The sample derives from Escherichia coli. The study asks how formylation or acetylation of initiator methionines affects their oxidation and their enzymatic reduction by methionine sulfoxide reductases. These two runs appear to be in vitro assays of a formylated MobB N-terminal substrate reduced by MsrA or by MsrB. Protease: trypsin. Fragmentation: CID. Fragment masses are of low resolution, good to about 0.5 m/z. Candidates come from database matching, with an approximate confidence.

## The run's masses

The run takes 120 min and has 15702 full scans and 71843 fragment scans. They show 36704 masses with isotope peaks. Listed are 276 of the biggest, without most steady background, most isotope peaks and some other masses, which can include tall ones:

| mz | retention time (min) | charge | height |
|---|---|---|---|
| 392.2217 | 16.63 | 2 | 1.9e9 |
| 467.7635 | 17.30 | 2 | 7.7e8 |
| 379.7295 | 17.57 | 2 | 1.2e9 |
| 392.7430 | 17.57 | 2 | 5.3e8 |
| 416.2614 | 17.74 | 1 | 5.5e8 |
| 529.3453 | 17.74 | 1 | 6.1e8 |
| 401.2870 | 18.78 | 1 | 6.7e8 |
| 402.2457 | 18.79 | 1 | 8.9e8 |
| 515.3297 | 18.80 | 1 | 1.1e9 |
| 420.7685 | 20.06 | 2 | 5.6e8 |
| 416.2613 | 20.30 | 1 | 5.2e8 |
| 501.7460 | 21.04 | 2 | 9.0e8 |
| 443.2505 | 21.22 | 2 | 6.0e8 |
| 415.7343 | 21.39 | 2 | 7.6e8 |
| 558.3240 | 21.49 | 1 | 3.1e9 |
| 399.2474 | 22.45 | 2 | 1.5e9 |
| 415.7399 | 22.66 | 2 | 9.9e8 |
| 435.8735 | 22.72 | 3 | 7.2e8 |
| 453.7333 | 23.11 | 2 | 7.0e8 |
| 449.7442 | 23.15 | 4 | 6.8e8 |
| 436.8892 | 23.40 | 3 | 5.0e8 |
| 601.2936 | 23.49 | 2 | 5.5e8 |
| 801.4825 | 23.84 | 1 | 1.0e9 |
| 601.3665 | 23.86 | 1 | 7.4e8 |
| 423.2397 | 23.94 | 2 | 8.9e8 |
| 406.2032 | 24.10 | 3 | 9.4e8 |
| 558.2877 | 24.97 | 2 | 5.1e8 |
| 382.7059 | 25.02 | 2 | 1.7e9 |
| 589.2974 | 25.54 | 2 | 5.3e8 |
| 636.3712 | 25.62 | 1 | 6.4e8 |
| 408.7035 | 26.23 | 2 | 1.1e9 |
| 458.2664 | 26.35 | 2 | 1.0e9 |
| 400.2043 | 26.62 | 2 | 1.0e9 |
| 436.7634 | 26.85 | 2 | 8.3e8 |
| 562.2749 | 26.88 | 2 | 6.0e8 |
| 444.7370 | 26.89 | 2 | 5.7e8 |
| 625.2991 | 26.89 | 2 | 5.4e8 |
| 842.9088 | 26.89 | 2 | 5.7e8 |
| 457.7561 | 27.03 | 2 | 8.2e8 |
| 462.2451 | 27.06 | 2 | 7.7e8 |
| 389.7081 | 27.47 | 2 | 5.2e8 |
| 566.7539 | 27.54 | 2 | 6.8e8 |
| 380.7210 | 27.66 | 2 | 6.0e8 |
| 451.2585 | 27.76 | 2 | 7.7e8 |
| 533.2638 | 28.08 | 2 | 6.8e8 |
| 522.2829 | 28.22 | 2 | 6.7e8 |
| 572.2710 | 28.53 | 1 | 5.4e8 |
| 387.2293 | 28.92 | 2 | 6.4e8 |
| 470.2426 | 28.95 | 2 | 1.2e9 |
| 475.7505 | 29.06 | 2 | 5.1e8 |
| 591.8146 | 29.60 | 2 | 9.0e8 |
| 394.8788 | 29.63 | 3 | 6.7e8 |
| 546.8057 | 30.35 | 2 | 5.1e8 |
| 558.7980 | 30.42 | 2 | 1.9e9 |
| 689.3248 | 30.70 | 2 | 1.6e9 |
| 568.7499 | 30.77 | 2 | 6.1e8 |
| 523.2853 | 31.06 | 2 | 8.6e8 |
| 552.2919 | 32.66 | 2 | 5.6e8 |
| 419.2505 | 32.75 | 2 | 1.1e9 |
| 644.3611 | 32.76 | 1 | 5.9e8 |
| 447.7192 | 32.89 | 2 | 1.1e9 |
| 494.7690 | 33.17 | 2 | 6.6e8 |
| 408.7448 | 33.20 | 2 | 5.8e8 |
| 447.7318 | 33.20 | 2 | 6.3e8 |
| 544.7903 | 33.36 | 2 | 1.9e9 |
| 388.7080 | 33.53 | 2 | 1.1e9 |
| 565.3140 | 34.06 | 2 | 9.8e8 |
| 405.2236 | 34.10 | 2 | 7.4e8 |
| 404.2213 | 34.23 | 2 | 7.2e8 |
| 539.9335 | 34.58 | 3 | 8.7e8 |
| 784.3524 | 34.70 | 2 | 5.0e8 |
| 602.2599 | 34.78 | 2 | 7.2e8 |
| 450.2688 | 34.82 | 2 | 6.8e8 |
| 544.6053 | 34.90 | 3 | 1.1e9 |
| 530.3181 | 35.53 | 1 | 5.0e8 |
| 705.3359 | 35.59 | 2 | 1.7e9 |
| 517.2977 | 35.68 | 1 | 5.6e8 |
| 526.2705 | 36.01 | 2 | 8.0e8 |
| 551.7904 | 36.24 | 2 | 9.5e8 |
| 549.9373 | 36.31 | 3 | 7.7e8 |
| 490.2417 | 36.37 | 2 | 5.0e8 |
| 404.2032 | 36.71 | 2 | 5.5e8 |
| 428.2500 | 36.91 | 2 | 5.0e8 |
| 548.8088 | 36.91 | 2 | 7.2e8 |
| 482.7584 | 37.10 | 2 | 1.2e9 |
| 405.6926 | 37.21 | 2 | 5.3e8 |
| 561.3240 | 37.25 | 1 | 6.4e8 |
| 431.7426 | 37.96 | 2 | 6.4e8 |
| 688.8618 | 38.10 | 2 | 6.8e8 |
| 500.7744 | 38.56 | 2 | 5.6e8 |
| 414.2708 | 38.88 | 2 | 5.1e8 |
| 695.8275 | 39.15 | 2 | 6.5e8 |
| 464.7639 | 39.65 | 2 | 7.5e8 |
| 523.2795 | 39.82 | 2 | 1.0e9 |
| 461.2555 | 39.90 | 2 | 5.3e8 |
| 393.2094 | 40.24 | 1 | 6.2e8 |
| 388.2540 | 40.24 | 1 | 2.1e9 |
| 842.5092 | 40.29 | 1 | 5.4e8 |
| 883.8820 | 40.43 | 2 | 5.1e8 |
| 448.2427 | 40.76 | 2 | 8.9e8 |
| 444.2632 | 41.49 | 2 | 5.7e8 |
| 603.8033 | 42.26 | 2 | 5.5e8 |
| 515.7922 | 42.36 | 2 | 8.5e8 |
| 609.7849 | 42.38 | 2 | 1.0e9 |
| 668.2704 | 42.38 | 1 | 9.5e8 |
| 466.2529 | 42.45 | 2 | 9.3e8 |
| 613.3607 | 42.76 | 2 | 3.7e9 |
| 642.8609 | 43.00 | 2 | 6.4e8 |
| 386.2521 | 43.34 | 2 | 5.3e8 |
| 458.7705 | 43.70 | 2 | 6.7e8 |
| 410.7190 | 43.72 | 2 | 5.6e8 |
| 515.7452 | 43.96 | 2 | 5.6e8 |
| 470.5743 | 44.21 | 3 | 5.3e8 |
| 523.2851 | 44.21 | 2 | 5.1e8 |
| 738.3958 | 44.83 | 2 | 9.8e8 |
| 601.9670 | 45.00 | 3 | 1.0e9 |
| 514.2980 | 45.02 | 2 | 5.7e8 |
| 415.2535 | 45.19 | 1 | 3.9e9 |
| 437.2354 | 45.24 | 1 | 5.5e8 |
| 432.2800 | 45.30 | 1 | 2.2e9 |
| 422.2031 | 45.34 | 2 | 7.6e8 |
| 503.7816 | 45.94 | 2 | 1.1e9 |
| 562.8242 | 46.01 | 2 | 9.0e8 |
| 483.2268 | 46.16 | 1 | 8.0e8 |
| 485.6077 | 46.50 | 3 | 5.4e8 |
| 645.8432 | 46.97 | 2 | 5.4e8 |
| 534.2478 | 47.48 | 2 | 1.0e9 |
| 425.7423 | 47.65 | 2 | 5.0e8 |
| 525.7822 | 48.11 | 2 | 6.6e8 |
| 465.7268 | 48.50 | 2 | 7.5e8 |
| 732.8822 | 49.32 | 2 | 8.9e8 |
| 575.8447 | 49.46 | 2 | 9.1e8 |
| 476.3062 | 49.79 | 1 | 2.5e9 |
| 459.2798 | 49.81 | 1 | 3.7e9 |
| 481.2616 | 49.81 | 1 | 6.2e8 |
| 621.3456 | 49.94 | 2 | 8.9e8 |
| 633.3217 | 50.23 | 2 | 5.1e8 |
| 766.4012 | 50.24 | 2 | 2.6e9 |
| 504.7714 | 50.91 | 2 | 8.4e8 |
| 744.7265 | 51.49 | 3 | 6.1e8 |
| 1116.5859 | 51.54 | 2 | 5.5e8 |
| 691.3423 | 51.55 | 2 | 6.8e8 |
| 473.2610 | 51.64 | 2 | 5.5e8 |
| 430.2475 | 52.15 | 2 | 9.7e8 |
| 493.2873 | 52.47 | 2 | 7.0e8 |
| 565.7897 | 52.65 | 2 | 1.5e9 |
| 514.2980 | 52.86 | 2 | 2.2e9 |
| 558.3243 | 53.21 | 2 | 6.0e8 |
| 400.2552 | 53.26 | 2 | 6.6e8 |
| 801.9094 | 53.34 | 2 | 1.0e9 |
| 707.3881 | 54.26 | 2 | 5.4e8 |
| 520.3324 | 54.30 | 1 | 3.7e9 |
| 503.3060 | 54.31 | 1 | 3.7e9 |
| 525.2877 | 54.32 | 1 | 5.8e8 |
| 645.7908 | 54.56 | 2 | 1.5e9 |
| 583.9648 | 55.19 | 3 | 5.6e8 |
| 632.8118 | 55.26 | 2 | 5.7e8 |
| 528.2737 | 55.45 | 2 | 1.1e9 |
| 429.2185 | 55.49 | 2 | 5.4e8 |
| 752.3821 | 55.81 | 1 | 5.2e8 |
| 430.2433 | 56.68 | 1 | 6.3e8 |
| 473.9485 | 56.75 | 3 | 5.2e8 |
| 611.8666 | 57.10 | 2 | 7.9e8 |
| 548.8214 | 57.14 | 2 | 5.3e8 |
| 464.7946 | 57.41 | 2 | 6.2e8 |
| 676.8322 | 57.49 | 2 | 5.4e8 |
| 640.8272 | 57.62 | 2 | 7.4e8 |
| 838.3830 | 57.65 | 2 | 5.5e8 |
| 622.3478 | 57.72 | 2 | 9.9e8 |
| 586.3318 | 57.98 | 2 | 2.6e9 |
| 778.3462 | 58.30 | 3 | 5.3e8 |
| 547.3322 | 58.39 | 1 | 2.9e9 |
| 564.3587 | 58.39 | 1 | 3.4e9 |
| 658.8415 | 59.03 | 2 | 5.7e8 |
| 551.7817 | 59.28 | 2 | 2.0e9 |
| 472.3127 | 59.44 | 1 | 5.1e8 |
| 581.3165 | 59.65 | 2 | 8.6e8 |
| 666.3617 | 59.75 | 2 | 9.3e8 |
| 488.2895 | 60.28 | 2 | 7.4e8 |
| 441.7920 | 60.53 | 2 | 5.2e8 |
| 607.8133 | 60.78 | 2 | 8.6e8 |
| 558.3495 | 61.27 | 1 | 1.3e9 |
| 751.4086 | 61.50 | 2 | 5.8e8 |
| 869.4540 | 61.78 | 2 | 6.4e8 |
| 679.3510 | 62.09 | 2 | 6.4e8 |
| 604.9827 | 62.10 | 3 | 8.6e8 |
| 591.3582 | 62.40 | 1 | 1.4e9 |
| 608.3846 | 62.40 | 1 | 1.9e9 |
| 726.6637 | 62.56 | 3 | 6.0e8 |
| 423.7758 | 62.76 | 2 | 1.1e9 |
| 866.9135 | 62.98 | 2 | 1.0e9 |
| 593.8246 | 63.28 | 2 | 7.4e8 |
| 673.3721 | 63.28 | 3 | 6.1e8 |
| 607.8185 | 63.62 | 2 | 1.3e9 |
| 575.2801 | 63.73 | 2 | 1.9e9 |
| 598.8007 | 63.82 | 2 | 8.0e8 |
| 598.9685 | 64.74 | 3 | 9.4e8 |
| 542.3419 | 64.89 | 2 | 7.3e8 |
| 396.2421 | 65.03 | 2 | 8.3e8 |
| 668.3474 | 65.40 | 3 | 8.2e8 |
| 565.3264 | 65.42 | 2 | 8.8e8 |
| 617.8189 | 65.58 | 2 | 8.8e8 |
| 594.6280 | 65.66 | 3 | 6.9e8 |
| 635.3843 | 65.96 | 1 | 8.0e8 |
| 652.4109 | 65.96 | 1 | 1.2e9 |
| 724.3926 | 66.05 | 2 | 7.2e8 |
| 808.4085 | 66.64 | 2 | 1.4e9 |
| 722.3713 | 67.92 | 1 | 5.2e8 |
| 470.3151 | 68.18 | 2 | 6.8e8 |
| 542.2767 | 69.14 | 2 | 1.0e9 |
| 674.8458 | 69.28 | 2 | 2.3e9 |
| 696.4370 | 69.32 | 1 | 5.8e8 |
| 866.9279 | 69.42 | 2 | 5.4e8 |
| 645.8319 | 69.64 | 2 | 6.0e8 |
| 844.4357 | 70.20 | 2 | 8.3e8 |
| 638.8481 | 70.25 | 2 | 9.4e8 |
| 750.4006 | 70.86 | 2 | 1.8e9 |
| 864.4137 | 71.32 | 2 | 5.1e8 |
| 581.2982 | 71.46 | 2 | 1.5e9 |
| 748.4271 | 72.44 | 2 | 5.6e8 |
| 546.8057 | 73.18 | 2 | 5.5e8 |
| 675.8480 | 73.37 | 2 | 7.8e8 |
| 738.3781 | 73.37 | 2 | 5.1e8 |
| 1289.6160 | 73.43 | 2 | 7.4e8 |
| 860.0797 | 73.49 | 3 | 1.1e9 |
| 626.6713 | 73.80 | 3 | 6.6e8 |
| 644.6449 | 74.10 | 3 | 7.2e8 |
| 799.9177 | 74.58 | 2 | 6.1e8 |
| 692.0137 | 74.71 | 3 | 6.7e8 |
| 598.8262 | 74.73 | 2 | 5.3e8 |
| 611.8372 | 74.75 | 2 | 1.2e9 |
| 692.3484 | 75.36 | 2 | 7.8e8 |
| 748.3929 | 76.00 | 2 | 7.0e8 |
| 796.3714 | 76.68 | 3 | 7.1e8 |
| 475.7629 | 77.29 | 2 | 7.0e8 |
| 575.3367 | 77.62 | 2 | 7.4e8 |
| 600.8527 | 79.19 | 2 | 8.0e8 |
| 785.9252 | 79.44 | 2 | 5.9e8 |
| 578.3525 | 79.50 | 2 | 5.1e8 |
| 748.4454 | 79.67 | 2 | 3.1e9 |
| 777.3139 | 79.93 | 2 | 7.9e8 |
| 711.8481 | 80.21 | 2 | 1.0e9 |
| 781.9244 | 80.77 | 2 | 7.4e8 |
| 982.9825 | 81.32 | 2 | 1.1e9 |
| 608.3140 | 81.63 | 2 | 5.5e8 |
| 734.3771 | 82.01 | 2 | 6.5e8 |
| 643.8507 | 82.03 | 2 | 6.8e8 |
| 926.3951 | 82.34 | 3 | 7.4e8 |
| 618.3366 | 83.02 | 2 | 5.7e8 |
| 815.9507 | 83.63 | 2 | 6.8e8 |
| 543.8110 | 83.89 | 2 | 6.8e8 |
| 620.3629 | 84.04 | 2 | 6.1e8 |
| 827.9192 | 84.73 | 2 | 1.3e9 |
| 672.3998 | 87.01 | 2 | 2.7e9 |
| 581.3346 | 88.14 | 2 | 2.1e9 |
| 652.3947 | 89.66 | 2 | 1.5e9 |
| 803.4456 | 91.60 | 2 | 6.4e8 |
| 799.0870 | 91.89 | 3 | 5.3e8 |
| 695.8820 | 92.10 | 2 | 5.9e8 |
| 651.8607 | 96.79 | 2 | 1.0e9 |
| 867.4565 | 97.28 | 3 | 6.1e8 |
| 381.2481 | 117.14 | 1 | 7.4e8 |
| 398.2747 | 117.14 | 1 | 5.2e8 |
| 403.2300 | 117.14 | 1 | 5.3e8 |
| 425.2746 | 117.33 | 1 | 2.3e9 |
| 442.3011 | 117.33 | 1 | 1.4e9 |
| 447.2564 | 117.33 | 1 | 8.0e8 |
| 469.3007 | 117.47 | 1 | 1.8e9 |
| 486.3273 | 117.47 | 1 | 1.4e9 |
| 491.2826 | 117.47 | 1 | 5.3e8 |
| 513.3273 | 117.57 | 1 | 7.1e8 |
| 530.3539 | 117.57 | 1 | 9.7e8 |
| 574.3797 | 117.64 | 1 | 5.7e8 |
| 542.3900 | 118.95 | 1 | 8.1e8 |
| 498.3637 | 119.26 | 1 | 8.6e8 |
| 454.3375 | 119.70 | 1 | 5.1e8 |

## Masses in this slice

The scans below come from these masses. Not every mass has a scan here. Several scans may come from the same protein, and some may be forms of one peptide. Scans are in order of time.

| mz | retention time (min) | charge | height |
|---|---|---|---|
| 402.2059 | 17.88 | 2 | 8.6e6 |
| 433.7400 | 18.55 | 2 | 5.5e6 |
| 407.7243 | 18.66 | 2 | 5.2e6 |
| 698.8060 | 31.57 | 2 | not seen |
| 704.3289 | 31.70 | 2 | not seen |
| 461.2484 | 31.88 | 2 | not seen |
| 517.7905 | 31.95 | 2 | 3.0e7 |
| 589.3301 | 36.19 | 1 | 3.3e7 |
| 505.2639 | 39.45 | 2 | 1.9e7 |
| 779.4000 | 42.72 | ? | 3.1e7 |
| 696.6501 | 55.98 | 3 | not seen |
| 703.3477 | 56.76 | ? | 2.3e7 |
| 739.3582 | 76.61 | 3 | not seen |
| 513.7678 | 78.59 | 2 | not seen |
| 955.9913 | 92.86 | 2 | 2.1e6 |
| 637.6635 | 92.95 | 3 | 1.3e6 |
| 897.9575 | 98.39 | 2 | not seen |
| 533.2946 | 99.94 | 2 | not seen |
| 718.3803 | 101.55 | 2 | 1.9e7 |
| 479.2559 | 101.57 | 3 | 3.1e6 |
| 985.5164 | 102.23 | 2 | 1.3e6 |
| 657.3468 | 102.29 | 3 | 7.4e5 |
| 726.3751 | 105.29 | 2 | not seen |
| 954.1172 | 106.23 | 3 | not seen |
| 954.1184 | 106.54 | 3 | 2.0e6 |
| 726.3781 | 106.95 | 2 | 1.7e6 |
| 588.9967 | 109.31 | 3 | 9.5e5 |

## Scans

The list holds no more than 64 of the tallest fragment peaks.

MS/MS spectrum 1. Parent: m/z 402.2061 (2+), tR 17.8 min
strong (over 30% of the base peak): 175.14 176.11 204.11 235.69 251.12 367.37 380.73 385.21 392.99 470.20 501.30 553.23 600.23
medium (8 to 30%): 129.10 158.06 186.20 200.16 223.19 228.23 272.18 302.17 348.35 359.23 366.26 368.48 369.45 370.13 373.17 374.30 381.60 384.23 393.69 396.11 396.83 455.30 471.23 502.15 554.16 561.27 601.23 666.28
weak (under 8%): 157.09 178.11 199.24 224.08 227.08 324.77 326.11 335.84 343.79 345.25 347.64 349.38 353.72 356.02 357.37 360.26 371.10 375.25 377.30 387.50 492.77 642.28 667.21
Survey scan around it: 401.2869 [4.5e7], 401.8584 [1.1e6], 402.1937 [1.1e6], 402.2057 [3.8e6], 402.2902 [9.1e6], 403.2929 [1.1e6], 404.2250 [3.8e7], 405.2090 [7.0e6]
Peak annotations: 204.11 (y2 +GK) | 553.23 (y5 +YGE) | 666.28 (y6 +I) | 251.12 (b2 +HI) | 600.23 (b5 +YGE) | 129.10 (y1-H2O) | 373.17 (y4-NH3) | 396.11 (b3-H2O) | 223.19 (a2) | 392.99 (prec-H2O^2) | 554.16 (y5 13C) | 601.23 (b5 13C) | 667.21 (y6 13C)
Call: HIYGEGK
ID confidence: probable
Lower-ranked matches: nothing close
Protein: Putative lipopolysaccharide heptosyltransferase 4 (waaU, P27242)

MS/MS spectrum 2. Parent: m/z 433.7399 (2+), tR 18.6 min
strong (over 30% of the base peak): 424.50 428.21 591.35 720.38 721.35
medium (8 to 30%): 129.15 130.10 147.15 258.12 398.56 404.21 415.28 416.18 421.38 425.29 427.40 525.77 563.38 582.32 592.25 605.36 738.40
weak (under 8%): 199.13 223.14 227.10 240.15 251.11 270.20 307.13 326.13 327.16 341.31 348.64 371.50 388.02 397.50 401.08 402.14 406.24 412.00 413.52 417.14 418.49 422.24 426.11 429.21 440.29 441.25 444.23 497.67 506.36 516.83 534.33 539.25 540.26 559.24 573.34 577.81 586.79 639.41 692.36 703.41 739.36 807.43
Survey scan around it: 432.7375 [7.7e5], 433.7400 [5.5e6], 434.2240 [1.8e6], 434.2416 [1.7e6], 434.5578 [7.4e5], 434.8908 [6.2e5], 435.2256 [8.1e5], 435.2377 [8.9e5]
Peak annotations: 147.15 (y1 +K) | 270.20 (b2 +RL) | 341.31 (b3 +A) | 428.21 (b4 +S) | 591.35 (b5 +Y) | 720.38 (b6 +E) | 258.12 (y2-H2O) | 573.34 (b5-H2O) | 703.41 (b6-NH3) | 563.38 (a5) | 129.15 (a1 or y1-H2O) | 424.50 (prec-H2O^2) | 429.21 (b4 13C) | 592.25 (b5 13C) | 721.35 (b6 13C)
Call: RLASYEK
ID confidence: confident
Lower-ranked matches: nothing close
Protein: NADH-quinone oxidoreductase subunit C/D (nuoC, P33599)

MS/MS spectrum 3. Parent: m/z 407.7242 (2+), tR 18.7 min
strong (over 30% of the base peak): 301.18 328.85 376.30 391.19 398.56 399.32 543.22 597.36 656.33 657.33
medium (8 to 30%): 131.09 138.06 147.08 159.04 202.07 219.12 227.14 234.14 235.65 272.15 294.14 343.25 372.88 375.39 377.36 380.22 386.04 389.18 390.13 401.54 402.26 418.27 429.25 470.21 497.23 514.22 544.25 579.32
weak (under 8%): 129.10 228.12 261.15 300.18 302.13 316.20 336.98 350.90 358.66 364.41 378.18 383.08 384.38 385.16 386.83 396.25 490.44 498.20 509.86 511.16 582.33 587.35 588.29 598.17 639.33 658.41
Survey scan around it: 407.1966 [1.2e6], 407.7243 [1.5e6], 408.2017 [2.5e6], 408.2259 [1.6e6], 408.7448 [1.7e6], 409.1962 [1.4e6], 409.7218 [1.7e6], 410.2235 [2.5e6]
Peak annotations: 147.08 (y1 +K) | 301.18 (y3 +PG) | 429.25 (y4 +Q) | 543.22 (y5 +N) | 656.33 (y6 +L) | 328.85 (y6^2) | 159.04 (b2 +SA) | 272.15 (b3 +L) | 386.04 (b4 +N) | 514.22 (b5 +Q) | 129.10 (y1-H2O) | 639.33 (y6-NH3) | 497.23 (b5-NH3) | 131.09 (a2) | 398.56 (prec-H2O^2) | 544.25 (y5 13C) | 657.33 (y6 13C)
Call: SALNQPGK
ID confidence: confident
Lower-ranked matches: nothing close
Protein: Succinate dehydrogenase iron-sulfur subunit (sdhB, P07014)

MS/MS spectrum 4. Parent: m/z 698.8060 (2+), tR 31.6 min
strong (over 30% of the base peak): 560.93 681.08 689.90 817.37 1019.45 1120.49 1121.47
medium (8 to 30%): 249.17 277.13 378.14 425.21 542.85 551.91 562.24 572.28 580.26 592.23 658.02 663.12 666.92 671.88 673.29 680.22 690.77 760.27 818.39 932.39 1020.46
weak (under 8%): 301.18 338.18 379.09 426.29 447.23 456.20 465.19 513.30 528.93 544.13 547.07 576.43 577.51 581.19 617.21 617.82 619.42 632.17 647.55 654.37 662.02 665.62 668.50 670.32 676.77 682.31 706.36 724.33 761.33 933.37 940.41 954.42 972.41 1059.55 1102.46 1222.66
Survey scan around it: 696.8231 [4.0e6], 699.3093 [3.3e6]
Peak annotations: 338.18 (y2 +YR) | 425.21 (y3 +S) | 572.28 (y4 +M[Oxidation]) | 673.29 (y5 +T) | 760.27 (y6 +S) | 817.37 (y7 +G) | 932.39 (y8 +D) | 1019.45 (y9 +S) | 1120.49 (y10 +T) | 560.93 (y10^2) | 277.13 (b2 +YL) | 378.14 (b3 +T) | 465.19 (b4 +S) | 580.26 (b5 +D) | 724.33 (b7 +GS) | 972.41 (b9 +TM[Oxidation]) | 1059.55 (b10 +S) | 1102.46 (y10-H2O) | 551.91 (y10-H2O^2) | 447.23 (b4-H2O) | 562.24 (b5-H2O) | 619.42 (b6-H2O) | 706.36 (b7-H2O) | 954.42 (b9-H2O) | 249.17 (a2) | 689.90 (prec-H2O^2) | 379.09 (b3 13C) | 426.29 (y3 13C) | 581.19 (b5 13C) | 761.33 (y6 13C) | 818.39 (y7 13C) | 933.37 (y8 13C) | 1020.46 (y9 13C) | 1121.47 (y10 13C)
Call: YLTSDGSTM[Oxidation]SYR
ID confidence: confident
Lower-ranked matches: nothing close
Protein: NADH-quinone oxidoreductase subunit C/D (nuoC, P33599)

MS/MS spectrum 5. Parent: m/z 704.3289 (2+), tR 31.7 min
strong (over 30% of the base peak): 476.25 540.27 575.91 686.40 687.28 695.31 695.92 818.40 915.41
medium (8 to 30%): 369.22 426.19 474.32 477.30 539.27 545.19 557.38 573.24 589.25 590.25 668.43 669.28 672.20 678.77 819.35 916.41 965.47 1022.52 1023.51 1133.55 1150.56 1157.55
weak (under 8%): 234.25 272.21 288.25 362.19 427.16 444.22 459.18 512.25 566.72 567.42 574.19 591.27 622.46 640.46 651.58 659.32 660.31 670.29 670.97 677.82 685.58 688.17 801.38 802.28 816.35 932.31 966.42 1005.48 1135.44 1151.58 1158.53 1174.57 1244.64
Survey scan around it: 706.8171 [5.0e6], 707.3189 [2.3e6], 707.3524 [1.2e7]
Peak annotations: 234.25 (y2 +SK) | 362.19 (y3 +Q) | 476.25 (y4 +N) | 589.25 (y5 +I) | 818.40 (y7 +DN) | 965.47 (y8 +F) | 1022.52 (y9 +G) | 1150.56 (y10 +Q) | 575.91 (y10^2) | 640.46 (y11^2 +E) | 590.25 (b5) | 819.35 (b7 +DN) | 932.31 (b8 +I) | 1174.57 (b10 +NQ) | 459.18 (y4-NH3) | 474.32 (y8-H2O^2) | 1005.48 (y9-NH3) | 1133.55 (y10-NH3) | 369.22 (b3-NH3) | 426.19 (b4-NH3) | 573.24 (b5-NH3) | 915.41 (b8-NH3) | 1157.55 (b10-NH3) | 1244.64 (b11-NH3) | 695.31 (prec-H2O^2) | 427.16 (b4-NH3 13C) | 477.30 (y4 13C) | 574.19 (b5-NH3 13C) | 916.41 (b8-NH3 13C) | 966.42 (y8 13C) | 1023.51 (y9 13C) | 1151.58 (y10 13C) | 1158.53 (b10-NH3 13C)
Call: QEQGFDNINQSK
ID confidence: confident
Lower-ranked matches: nothing close
Protein: Arginine repressor (argR, P0A6D1)

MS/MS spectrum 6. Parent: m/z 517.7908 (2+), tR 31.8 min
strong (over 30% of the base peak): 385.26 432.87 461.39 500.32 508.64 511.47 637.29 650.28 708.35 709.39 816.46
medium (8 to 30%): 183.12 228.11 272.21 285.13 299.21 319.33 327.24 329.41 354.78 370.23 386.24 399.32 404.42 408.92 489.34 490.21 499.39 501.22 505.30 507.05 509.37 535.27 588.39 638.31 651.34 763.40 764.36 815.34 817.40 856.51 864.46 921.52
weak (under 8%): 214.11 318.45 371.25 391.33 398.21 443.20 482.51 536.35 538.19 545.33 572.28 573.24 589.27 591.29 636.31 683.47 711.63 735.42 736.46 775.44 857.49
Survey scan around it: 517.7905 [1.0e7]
Peak annotations: 272.21 (y2 +PR) | 385.26 (y3 +L) | 500.32 (y4 +D) | 637.29 (y5 +H) | 319.33 (y5^2) | 708.35 (y6 +A) | 354.78 (y6^2) | 404.42 (y7^2 +V) | 864.46 (y8 +G) | 432.87 (y8^2) | 921.52 (y9 +G) | 461.39 (y9^2) | 228.11 (b3 +IGG) | 327.24 (b4 +V) | 398.21 (b5 +A) | 535.27 (b6 +H) | 650.28 (b7 +D) | 763.40 (b8 +L) | 299.21 (a4) | 370.23 (a5) | 735.42 (a8) | 508.64 (prec-H2O^2) | 386.24 (y3 13C) | 501.22 (y4 13C) | 536.35 (b6 13C) | 638.31 (y5 13C) | 651.34 (b7 13C) | 709.39 (y6 13C) | 764.36 (b8 13C)
Call: IGGVAHDLPR
ID confidence: confident
Lower-ranked matches: nothing close
Protein: NADH-quinone oxidoreductase subunit C/D (nuoC, P33599)

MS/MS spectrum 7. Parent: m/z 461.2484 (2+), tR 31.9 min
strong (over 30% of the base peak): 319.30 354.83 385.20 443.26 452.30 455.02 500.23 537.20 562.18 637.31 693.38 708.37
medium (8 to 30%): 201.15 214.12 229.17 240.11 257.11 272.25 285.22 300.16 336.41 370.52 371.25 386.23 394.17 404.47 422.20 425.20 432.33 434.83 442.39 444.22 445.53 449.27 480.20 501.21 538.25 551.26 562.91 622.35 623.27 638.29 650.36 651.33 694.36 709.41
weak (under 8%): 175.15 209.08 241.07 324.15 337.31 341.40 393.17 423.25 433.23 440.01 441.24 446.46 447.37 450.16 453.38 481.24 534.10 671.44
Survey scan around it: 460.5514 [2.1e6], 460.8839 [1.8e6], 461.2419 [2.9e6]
Compared with scan 6, the neutral mass is about 113.08 Da lighter. Shared peaks include scan 6's y2, y3, y4, y5, y5^2, y6 and y6^2. Moved by the same mass: that scan's b4 to 214.12 (b3 here), b5 to 285.22 (b4 here), b6 to 422.20 (b5 here), b7 to 537.20 (b6 here), b8 to 650.36 (b7 here).
Peak annotations: 175.15 (y1 +R) | 272.25 (y2 +P) | 385.20 (y3 +L) | 500.23 (y4 +D) | 637.31 (y5 +H) | 319.30 (y5^2) | 708.37 (y6 +A) | 354.83 (y6^2) | 214.12 (b3 +GGV) | 285.22 (b4 +A) | 422.20 (b5 +H) | 537.20 (b6 +D) | 650.36 (b7 +L) | 622.35 (a7) | 452.30 (prec-H2O^2) | 386.23 (y3 13C) | 423.25 (b5 13C) | 501.21 (y4 13C) | 538.25 (b6 13C) | 638.29 (y5 13C) | 651.33 (b7 13C) | 709.41 (y6 13C)
Call: GGVAHDLPR
ID confidence: confident
Lower-ranked matches: nothing close
Protein: NADH-quinone oxidoreductase subunit C/D (nuoC, P33599)

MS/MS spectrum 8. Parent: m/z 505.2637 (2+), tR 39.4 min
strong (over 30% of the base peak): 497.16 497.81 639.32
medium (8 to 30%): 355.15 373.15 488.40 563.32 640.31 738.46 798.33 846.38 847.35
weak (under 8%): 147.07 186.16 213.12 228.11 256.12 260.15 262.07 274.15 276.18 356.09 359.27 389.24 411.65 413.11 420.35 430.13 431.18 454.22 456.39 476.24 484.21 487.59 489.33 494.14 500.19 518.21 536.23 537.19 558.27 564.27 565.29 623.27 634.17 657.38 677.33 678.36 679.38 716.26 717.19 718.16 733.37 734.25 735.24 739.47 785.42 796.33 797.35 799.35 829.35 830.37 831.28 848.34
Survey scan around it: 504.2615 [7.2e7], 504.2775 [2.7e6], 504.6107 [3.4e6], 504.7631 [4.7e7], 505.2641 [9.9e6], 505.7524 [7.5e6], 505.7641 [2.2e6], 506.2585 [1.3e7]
Peak annotations: 147.07 (y1 +K) | 276.18 (y2 +E) | 389.24 (y3 +L) | 476.24 (y4 +S) | 639.32 (y5 +Y) | 738.46 (y6 +V) | 716.26 (b7-H2O) | 497.16 (prec-NH3^2) | 640.31 (y5 13C) | 739.47 (y6 13C)
Call: SPSVYSLEK
ID confidence: confident
Lower-ranked matches: nothing close
Protein: Enterotoxin (Z5200, A0A6M0JKV9)

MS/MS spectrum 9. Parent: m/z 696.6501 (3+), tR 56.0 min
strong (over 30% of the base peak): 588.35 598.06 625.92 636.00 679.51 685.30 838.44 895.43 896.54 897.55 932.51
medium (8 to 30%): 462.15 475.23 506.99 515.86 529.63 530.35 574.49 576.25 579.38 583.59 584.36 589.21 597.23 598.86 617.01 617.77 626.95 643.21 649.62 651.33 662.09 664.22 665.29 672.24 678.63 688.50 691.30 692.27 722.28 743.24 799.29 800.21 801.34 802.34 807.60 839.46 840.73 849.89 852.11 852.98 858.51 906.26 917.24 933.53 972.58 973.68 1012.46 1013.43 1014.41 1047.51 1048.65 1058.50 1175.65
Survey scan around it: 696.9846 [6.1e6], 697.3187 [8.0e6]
Peak annotations: 475.23 (y4) | 576.25 (y5 +T) | 691.30 (y6 +D) | 838.44 (y7 +F) | 895.43 (y8 +G) | 1058.50 (y9 +Y) | 529.63 (y9^2) | 636.00 (y11^2 +PD) | 664.22 (y12^2 +G) | 598.06 (b5) | 515.86 (b9^2) | 597.23 (b10^2 +Y) | 625.92 (b11^2 +G) | 807.60 (b14^2 +FDT) | 743.24 (b6-H2O) | 588.35 (b10-H2O^2) | 692.27 (y6 13C) | 839.46 (y7 13C)
Call: EAIHM[Oxidation]YGPDYGFDTTINK
ID confidence: confident
Lower-ranked matches: nothing close
Protein: Glutathione reductase (gor, P06715)

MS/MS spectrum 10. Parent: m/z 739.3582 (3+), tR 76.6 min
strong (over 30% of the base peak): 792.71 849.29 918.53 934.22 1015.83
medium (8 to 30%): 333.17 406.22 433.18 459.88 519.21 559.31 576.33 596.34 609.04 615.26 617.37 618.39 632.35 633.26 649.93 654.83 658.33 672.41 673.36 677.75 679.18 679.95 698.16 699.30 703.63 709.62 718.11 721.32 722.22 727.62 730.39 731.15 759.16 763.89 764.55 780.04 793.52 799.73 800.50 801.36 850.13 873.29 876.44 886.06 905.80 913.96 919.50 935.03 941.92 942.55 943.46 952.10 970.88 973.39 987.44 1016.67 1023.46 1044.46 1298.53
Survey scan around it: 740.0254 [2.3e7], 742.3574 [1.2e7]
Peak annotations: 559.31 (y5) | 658.33 (y6 +V) | 918.53 (y8 +PY) | 459.88 (y8^2) | 792.71 (y13^2) | 849.29 (y15^2 +GG) | 905.80 (y16^2 +L) | 987.44 (y17^2 +Y) | 406.22 (b3 +IEY) | 519.21 (b4 +L) | 576.33 (b5 +G) | 633.26 (b6 +G) | 1298.53 (b11) | 649.93 (b11^2) | 780.04 (b13^2 +PY) | 886.06 (b15^2 +VL) | 970.88 (b17^2 +AV) | 615.26 (b6-H2O) | 919.50 (y8 13C)
Call: IEYLGGC[Carbamidomethyl]VNEM[Dioxidation]PYVLAVEK
ID confidence: probable
Lower-ranked matches: nothing close
Protein: NADH-quinone oxidoreductase subunit C/D (nuoC, P33599)

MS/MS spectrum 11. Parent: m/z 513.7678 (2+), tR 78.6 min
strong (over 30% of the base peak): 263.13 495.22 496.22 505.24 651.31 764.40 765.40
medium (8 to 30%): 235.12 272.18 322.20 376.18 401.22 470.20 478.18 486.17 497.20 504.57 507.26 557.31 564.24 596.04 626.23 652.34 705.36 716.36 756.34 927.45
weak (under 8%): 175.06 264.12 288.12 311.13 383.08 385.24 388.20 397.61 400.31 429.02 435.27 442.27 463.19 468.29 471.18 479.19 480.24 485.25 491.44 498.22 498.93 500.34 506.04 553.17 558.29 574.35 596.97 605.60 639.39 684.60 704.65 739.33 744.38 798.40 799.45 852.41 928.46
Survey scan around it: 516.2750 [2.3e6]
Peak annotations: 175.06 (y1 +R) | 322.20 (y2 +F) | 435.27 (y3 +L) | 564.24 (y4 +E) | 651.31 (y5 +S) | 764.40 (y6 +L) | 927.45 (y7 +M[Dioxidation]) | 263.13 (b2 +VM[Dioxidation]) | 376.18 (b3 +L) | 463.19 (b4 +S) | 705.36 (b6 +EL) | 852.41 (b7 +F) | 235.12 (a2) | 505.24 (prec-H2O^2) | 652.34 (y5 13C) | 765.40 (y6 13C) | 928.46 (y7 13C)
Call: VM[Dioxidation]LSELFR
ID confidence: probable
Lower-ranked matches: nothing close
Protein: NADH-quinone oxidoreductase subunit C/D (nuoC, P33599)

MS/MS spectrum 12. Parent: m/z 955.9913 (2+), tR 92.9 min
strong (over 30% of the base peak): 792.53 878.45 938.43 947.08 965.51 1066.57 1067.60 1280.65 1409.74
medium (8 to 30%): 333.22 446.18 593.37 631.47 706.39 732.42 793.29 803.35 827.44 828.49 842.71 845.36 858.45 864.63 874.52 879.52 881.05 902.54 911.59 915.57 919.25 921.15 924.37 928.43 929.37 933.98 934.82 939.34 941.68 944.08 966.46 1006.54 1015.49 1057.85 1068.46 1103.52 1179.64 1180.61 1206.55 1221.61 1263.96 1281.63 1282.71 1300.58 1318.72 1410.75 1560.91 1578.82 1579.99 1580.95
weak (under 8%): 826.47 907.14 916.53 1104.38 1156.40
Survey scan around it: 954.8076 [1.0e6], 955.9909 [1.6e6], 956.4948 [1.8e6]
Peak annotations: 333.22 (y3 +GEK) | 446.18 (y4 +I) | 593.37 (y5 +F) | 706.39 (y6 +L) | 878.45 (y8 +GD) | 965.51 (y9 +S) | 1066.57 (y10 +T) | 1179.64 (y11 +I) | 1280.65 (y12 +T) | 1409.74 (y13 +E) | 1579.99 (y15 +GL) | 631.47 (b6) | 732.42 (b7 +T) | 845.36 (b8 +I) | 1318.72 (b13) | 1578.82 (b15 +FI) | 827.44 (b8-H2O) | 928.43 (b9-H2O) | 1015.49 (b10-H2O) | 1300.58 (b13-H2O) | 1560.91 (b15-H2O) | 947.08 (prec-H2O^2) | 828.49 (b8-H2O 13C) | 879.52 (y8 13C) | 929.37 (b9-H2O 13C) | 966.46 (y9 13C) | 1067.60 (y10 13C) | 1180.61 (y11 13C) | 1281.63 (y12 13C) | 1410.75 (y13 13C) | 1580.95 (y15 13C)
Call: M[Oxidation]IAGLETITSGDLFIGEK
ID confidence: confident
Lower-ranked matches: nothing close
Protein: Maltose/maltodextrin import ATP-binding protein MalK (malK, P68188)

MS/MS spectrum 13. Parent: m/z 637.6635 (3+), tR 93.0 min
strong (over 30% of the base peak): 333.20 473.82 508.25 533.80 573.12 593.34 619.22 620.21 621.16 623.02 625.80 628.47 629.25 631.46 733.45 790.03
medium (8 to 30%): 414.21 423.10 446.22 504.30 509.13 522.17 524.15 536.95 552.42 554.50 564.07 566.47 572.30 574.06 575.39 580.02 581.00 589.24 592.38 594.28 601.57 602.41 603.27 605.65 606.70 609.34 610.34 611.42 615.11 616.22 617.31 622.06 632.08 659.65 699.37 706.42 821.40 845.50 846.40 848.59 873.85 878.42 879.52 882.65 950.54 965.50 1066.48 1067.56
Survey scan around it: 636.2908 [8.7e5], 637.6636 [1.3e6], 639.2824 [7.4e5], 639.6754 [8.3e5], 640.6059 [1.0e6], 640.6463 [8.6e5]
The same neutral mass as scan 12, in a different charge state and at about the same time. Recurring here: scan 12's b8, y3, y4, y5, y6, y8, y9 and y10.
Peak annotations: 333.20 (y3 +GEK) | 446.22 (y4 +I) | 593.34 (y5 +F) | 706.42 (y6 +L) | 821.40 (y7 +D) | 878.42 (y8 +G) | 965.50 (y9 +S) | 1066.48 (y10 +T) | 533.80 (y10^2) | 882.65 (y17^2) | 845.50 (b8) | 473.82 (b9^2 +T) | 733.45 (b14^2) | 790.03 (b15^2 +I) | 508.25 (b10-H2O^2) | 536.95 (b11-H2O^2) | 846.40 (b8 13C) | 1067.56 (y10 13C)
Call: M[Oxidation]IAGLETITSGDLFIGEK
ID confidence: confident
Lower-ranked matches: nothing close
Protein: Maltose/maltodextrin import ATP-binding protein MalK (malK, P68188)

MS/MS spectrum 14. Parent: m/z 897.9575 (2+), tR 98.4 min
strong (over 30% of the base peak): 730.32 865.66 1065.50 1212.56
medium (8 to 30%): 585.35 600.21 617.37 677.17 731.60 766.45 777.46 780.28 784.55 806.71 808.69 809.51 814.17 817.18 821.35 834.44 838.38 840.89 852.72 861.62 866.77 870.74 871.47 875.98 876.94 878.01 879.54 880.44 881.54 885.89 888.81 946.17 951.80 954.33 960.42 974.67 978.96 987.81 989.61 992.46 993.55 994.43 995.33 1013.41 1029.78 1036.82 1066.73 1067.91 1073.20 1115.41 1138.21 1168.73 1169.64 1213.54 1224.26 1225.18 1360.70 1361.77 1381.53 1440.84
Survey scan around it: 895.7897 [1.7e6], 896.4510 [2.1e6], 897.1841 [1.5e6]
Peak annotations: 821.35 (y7) | 1065.50 (y9 +PM[Oxidation]) | 1212.56 (y10 +F) | 777.46 (y13^2 +LDL) | 730.32 (b7) | 1360.70 (b13) | 1013.41 (b10-H2O) | 1213.54 (y10 13C) | 1361.77 (b13 13C)
Call: GALLDLFPM[Oxidation]GSELPYR
ID confidence: probable
Lower-ranked matches: nothing close
Protein: Transcription-repair-coupling factor (mfd, P30958)

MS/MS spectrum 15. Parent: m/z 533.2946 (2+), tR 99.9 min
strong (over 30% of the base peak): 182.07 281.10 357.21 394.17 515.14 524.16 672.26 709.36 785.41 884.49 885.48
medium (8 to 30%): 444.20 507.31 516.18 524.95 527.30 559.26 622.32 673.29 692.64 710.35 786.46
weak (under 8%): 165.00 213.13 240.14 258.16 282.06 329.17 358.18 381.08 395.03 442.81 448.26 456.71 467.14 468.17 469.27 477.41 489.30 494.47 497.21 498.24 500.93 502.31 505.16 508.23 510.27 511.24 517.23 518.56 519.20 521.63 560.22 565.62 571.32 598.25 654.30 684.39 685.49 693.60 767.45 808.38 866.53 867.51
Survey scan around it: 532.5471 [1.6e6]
Peak annotations: 182.07 (y1 +Y) | 281.10 (y2 +V) | 394.17 (y3 +I) | 507.31 (y4 +L) | 622.32 (y5 +D) | 709.36 (y6 +S) | 808.38 (y7 +V) | 258.16 (b3 +GSL) | 357.21 (b4 +V) | 444.20 (b5 +S) | 559.26 (b6 +D) | 672.26 (b7 +L) | 785.41 (b8 +I) | 884.49 (b9 +V) | 489.30 (y4-H2O) | 240.14 (b3-H2O) | 654.30 (b7-H2O) | 767.45 (b8-H2O) | 866.53 (b9-H2O) | 329.17 (a4) | 524.16 (prec-H2O^2) | 358.18 (b4 13C) | 395.03 (y3 13C) | 508.23 (y4 13C) | 560.22 (b6 13C) | 673.29 (b7 13C) | 710.35 (y6 13C) | 786.46 (b8 13C) | 867.51 (b9-H2O 13C) | 885.48 (b9 13C)
Call: GSLVSDLIVY
ID confidence: confident
Lower-ranked matches: nothing close
Protein: NADH-quinone oxidoreductase subunit C/D (nuoC, P33599)

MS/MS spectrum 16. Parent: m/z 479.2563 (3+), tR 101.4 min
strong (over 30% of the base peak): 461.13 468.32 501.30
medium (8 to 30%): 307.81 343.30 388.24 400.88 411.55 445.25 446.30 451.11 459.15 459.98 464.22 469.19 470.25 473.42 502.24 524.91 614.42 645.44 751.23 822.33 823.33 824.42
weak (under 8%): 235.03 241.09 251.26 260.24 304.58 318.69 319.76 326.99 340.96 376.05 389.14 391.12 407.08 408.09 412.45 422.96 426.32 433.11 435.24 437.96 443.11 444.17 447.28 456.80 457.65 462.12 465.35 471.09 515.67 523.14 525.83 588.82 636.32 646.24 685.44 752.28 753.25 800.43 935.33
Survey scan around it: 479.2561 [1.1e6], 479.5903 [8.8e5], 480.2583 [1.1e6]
Peak annotations: 260.24 (y2 +LK) | 388.24 (y3 +Q) | 501.30 (y4 +I) | 614.42 (y5 +L) | 307.81 (y5^2) | 685.44 (y6 +A) | 343.30 (y6^2) | 800.43 (y7 +D) | 400.88 (y7^2) | 523.14 (b4) | 751.23 (b6 +LD) | 822.33 (b7 +A) | 411.55 (b7^2) | 935.33 (b8 +L) | 468.32 (b8^2) | 524.91 (b9^2 +I) | 588.82 (b10^2 +Q) | 645.44 (b11^2 +L) | 459.15 (b8-H2O^2) | 235.03 (a2) | 473.42 (prec-H2O^3) | 389.14 (y3 13C) | 502.24 (y4 13C) | 752.28 (b6 13C) | 823.33 (b7 13C)
Call: DM[Oxidation]M[Oxidation]LLDALIQLK
ID confidence: confident
Lower-ranked matches: nothing close
Protein: Succinate dehydrogenase iron-sulfur subunit (sdhB, P07014)

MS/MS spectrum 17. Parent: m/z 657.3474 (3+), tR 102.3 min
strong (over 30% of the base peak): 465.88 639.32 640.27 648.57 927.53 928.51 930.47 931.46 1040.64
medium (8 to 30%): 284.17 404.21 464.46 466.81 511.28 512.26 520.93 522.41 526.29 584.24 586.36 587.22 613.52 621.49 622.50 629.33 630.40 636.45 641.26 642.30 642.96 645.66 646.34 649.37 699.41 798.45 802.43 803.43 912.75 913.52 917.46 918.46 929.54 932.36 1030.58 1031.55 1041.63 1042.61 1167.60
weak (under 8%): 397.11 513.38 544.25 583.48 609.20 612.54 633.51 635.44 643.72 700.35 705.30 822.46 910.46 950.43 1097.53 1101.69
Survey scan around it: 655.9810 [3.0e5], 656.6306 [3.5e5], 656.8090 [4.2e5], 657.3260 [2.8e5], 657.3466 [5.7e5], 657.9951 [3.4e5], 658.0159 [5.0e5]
Peak annotations: 705.30 (y6) | 930.47 (y8 +PQ) | 465.88 (y8^2) | 522.41 (y9^2 +L) | 587.22 (y10^2 +E) | 636.45 (y11^2 +V) | 586.36 (b5) | 699.41 (b6 +I) | 798.45 (b7 +V) | 927.53 (b8 +E) | 464.46 (b8^2) | 1040.64 (b9 +L) | 520.93 (b9^2) | 633.51 (b11^2 +PQ) | 912.75 (b16^2) | 928.51 (b8 13C) | 931.46 (y8 13C) | 1041.63 (b9 13C)
Call: VPELFIVELPQDEAGWK
ID confidence: probable
Lower-ranked matches: nothing close
Protein: Uncharacterized protein YidR (yidR, P31455)

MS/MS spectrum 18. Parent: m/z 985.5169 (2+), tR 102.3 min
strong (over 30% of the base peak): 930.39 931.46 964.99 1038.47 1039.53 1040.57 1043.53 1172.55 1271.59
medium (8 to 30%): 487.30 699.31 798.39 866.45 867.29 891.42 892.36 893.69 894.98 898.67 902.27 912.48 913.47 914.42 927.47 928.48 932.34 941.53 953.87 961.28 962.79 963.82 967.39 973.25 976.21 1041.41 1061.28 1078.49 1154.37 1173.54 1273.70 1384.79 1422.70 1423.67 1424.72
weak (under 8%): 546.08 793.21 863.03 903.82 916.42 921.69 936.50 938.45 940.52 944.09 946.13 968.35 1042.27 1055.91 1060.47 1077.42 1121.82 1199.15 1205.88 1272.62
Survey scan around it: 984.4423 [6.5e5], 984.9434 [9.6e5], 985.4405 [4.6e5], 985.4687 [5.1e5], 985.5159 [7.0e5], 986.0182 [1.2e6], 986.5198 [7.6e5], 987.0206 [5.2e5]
The same neutral mass as scan 17, at another charge and at about the same time. The peaks in common include that scan's b6, b7, b8 and y8.
Peak annotations: 930.39 (y8) | 1043.53 (y9 +L) | 1172.55 (y10 +E) | 1271.59 (y11 +V) | 1384.79 (y12 +I) | 699.31 (b6) | 798.39 (b7 +V) | 927.47 (b8 +E) | 928.48 (b8 13C) | 931.46 (y8 13C) | 1173.54 (y10 13C) | 1272.62 (y11 13C)
Call: VPELFIVELPQDEAGWK
ID confidence: probable
Lower-ranked matches: nothing close
Protein: Uncharacterized protein YidR (yidR, P31455)

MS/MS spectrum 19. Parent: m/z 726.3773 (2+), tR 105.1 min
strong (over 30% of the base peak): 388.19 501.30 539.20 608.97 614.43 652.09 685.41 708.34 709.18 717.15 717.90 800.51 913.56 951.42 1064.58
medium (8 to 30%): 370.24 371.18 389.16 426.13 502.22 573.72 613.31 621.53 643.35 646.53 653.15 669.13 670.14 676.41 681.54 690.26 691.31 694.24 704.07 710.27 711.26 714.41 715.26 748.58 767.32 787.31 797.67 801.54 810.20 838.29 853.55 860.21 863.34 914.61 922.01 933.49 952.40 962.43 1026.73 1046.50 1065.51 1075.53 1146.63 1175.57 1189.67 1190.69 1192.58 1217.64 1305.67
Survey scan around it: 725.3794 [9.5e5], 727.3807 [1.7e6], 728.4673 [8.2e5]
Against scan 16, this peptide measures about 15.99 Da heavier. Shared peaks include that scan's y3, y4, y5, y6 and y7. Moved by the same mass: scan 16's b4 to 539.20, b6 to 767.32, b7 to 838.29, b8 to 951.42.
Peak annotations: 388.19 (y3 +QLK) | 501.30 (y4 +I) | 614.43 (y5 +L) | 685.41 (y6 +A) | 800.51 (y7 +D) | 913.56 (y8 +L) | 1026.73 (y9 +L) | 1189.67 (y10 +M[Dioxidation]) | 669.13 (y11^2 +M[Oxidation]) | 426.13 (b3 +DM[Oxidation]M[Dioxidation]) | 539.20 (b4 +L) | 767.32 (b6 +LD) | 838.29 (b7 +A) | 951.42 (b8 +L) | 1064.58 (b9 +I) | 1192.58 (b10 +Q) | 1305.67 (b11 +L) | 370.24 (y3-H2O) | 933.49 (b8-H2O) | 1046.50 (b9-H2O) | 1175.57 (b10-NH3) | 717.15 (prec-H2O^2) | 389.16 (y3 13C) | 502.22 (y4 13C) | 801.54 (y7 13C) | 914.61 (y8 13C) | 952.40 (b8 13C) | 1065.51 (b9 13C) | 1190.69 (y10 13C)
Call: DM[Oxidation]M[Dioxidation]LLDALIQLK
ID confidence: probable
Lower-ranked matches: nothing close
Protein: Succinate dehydrogenase iron-sulfur subunit (sdhB, P07014)

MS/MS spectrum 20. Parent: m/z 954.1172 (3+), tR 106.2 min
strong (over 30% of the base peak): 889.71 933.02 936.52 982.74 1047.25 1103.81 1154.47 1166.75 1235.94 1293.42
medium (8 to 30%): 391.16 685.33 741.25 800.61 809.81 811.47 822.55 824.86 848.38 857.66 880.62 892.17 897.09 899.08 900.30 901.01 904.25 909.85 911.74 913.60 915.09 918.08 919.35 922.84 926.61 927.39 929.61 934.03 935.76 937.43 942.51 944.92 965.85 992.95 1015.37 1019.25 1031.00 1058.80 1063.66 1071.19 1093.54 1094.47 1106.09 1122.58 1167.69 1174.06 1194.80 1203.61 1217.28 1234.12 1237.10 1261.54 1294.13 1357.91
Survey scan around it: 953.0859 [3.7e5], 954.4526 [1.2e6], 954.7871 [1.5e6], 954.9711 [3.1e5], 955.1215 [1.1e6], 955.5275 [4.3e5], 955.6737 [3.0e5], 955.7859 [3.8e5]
Peak annotations: 685.33 (y6) | 800.61 (y7 +D) | 913.60 (y8 +L) | 824.86 (y14^2) | 889.71 (y15^2 +E) | 982.74 (y17^2 +AD) | 1047.25 (y18^2 +E) | 1103.81 (y19^2 +L) | 1154.47 (y20^2 +T) | 1235.94 (y21^2 +Y) | 1293.42 (y22^2 +D) | 391.16 (b3 +M[Oxidation]QD) | 918.08 (b15^2) | 1031.00 (b17^2 +LL)
Call: M[Oxidation]QDYTLEADEGRDMM[Dioxidation]LLDALIQLK
ID confidence: possible
Lower-ranked matches: M[Oxidation]QDYTLEADEGRDM[Dioxidation]MLLDALIQLK (possible)
Protein: Succinate dehydrogenase iron-sulfur subunit (sdhB, P07014)

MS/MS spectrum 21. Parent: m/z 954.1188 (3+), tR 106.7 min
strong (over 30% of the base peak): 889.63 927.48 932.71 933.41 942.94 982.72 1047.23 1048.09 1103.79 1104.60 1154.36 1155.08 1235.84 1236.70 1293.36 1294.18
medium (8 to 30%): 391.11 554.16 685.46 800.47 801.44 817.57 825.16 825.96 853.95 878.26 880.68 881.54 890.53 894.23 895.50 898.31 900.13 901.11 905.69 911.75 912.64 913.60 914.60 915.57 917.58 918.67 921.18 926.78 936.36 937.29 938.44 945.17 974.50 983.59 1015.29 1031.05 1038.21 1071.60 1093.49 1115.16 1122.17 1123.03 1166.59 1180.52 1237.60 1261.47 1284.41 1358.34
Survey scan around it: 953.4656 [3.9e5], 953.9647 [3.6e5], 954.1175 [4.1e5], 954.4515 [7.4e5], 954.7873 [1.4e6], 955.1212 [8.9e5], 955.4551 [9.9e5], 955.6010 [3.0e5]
Peak annotations: 685.46 (y6) | 800.47 (y7 +D) | 913.60 (y8 +L) | 825.16 (y14^2) | 889.63 (y15^2 +E) | 982.72 (y17^2 +AD) | 1047.23 (y18^2 +E) | 1103.79 (y19^2 +L) | 1154.36 (y20^2 +T) | 1235.84 (y21^2 +Y) | 1293.36 (y22^2 +D) | 391.11 (b3 +M[Oxidation]QD) | 554.16 (b4 +Y) | 974.50 (b16^2) | 1031.05 (b17^2 +L) | 1180.52 (b20^2 +DAL) | 895.50 (y8-H2O) | 1115.16 (b19-H2O^2) | 801.44 (y7 13C) | 914.60 (y8 13C)
Call: M[Oxidation]QDYTLEADEGRDM[Dioxidation]MLLDALIQLK
ID confidence: possible
Lower-ranked matches: M[Oxidation]QDYTLEADEGRDMM[Dioxidation]LLDALIQLK (possible)
Protein: Succinate dehydrogenase iron-sulfur subunit (sdhB, P07014)

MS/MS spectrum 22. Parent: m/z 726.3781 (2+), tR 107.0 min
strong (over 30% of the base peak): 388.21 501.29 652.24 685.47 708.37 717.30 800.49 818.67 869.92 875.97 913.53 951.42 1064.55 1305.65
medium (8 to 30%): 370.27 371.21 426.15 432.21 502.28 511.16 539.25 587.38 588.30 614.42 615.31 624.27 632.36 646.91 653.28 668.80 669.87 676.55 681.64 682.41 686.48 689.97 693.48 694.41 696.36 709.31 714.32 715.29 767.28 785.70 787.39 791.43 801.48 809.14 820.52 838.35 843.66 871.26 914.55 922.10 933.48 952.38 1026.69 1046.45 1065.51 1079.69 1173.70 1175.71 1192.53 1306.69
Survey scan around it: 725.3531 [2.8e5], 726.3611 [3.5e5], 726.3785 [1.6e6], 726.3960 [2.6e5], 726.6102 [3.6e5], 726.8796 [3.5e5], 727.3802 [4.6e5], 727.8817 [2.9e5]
Same precursor as scan 19, but 2 min later. A modification may sit on another residue here, which would move the fragments between the two sites. Recurring here: that scan's b11, y3, y4, y5, y6, y7, y8 and y9.
Peak annotations: 388.21 (y3 +QLK) | 501.29 (y4 +I) | 614.42 (y5 +L) | 685.47 (y6 +A) | 800.49 (y7 +D) | 913.53 (y8 +L) | 1026.69 (y9 +L) | 1173.70 (y10 +M[Oxidation]) | 587.38 (y10^2) | 426.15 (b3 +DM[Dioxidation]M[Oxidation]) | 539.25 (b4 +L) | 652.24 (b5 +L) | 767.28 (b6 +D) | 838.35 (b7 +A) | 951.42 (b8 +L) | 1064.55 (b9 +I) | 1192.53 (b10 +Q) | 1305.65 (b11 +L) | 370.27 (y3-H2O) | 371.21 (y3-NH3) | 933.48 (b8-H2O) | 1046.45 (b9-H2O) | 511.16 (a4) | 624.27 (a5) | 717.30 (prec-H2O^2) | 502.28 (y4 13C) | 615.31 (y5 13C) | 653.28 (b5 13C) | 686.48 (y6 13C) | 801.48 (y7 13C) | 914.55 (y8 13C) | 952.38 (b8 13C) | 1065.51 (b9 13C) | 1306.69 (b11 13C)
Call: DM[Dioxidation]M[Oxidation]LLDALIQLK
ID confidence: probable
Lower-ranked matches: nothing close
Protein: Succinate dehydrogenase iron-sulfur subunit (sdhB, P07014)

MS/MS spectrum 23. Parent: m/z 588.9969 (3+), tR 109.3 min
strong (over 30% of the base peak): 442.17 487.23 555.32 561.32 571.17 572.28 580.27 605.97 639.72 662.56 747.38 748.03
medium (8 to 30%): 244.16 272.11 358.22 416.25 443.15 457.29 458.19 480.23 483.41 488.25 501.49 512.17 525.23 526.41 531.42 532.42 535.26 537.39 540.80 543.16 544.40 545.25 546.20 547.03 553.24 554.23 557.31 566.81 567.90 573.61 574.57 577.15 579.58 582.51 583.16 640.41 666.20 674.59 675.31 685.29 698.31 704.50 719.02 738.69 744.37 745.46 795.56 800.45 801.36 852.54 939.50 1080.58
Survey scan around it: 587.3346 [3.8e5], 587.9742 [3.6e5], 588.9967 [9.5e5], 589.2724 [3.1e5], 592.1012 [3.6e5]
Peak annotations: 358.22 (y3 +NPK) | 487.23 (y4 +E) | 685.29 (y6 +VV) | 800.45 (y7 +D) | 457.29 (y8^2 +L) | 557.31 (y10^2 +TV) | 605.97 (y11^2 +P) | 662.56 (y12^2 +L) | 719.02 (y13^2 +L) | 747.38 (y14^2 +G) | 272.11 (b3 +DGV) | 442.17 (b5 +GL) | 555.32 (b6 +L) | 852.54 (b9 +PTV) | 483.41 (b10^2 +L) | 1080.58 (b11 +D) | 540.80 (b11^2) | 639.72 (b13^2 +VV) | 704.50 (b14^2 +E) | 244.16 (y2 or a3) | 583.16 (prec-H2O^3) | 443.15 (b5 13C) | 488.25 (y4 13C) | 801.36 (y7 13C)
Call: DGVGLLPTVLDVVENPK
ID confidence: confident
Lower-ranked matches: nothing close
Protein: D-methionine-binding lipoprotein MetQ (metQ, P28635)

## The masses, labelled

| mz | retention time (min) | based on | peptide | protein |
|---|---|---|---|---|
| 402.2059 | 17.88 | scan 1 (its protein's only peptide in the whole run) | HIYGEGK | waaU (rests on one peptide) |
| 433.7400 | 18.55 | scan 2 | RLASYEK | nuoC |
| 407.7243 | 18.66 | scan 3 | SALNQPGK | sdhB |
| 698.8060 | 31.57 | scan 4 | YLTSDGSTM[Oxidation]SYR | nuoC |
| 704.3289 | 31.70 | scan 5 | QEQGFDNINQSK | argR |
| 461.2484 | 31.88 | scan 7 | GGVAHDLPR | nuoC |
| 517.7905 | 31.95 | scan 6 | IGGVAHDLPR | nuoC |
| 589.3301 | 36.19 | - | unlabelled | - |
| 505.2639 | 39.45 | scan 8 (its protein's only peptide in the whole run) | SPSVYSLEK | Enterotoxin (A0A6M0JKV9) (rests on one peptide) |
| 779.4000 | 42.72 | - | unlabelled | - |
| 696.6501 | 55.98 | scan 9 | EAIHM[Oxidation]YGPDYGFDTTINK | gor |
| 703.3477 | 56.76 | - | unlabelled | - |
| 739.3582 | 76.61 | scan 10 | IEYLGGC[Carbamidomethyl]VNEM[Dioxidation]PYVLAVEK | nuoC |
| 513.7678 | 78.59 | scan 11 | VM[Dioxidation]LSELFR | nuoC |
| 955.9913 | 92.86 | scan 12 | M[Oxidation]IAGLETITSGDLFIGEK | malK |
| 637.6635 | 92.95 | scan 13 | M[Oxidation]IAGLETITSGDLFIGEK | malK |
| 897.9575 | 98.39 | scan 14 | GALLDLFPM[Oxidation]GSELPYR | mfd |
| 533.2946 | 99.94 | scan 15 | GSLVSDLIVY | nuoC |
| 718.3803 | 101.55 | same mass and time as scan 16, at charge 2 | DM[Oxidation]M[Oxidation]LLDALIQLK | sdhB |
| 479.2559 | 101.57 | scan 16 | DM[Oxidation]M[Oxidation]LLDALIQLK | sdhB |
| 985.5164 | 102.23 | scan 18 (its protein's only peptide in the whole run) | VPELFIVELPQDEAGWK | yidR (rests on one peptide) |
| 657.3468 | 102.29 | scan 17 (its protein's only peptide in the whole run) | VPELFIVELPQDEAGWK | yidR (rests on one peptide) |
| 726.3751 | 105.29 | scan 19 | DM[Oxidation]M[Dioxidation]LLDALIQLK | sdhB |
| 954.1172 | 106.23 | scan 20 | M[Oxidation]QDYTLEADEGRDMM[Dioxidation]LLDALIQLK (site uncertain) | sdhB |
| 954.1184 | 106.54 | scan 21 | M[Oxidation]QDYTLEADEGRDM[Dioxidation]MLLDALIQLK (site uncertain) | sdhB |
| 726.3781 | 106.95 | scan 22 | DM[Dioxidation]M[Oxidation]LLDALIQLK | sdhB |
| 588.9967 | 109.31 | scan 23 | DGVGLLPTVLDVVENPK | metQ |

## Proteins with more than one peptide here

- Scans 2, 4, 6, 7, 10, 11 and 15: 7 peptides of NADH-quinone oxidoreductase subunit C/D (nuoC, P33599). These scans cover residues 271-289, 304-311, 361-370, 386-392, 543-554 and 574-583 of its 596 residues.
- Scans 3, 16, 19, 20, 21 and 22: 3 peptides of Succinate dehydrogenase iron-sulfur subunit (sdhB, P07014). These scans cover residues 20-43 and 80-87 of its 238 residues.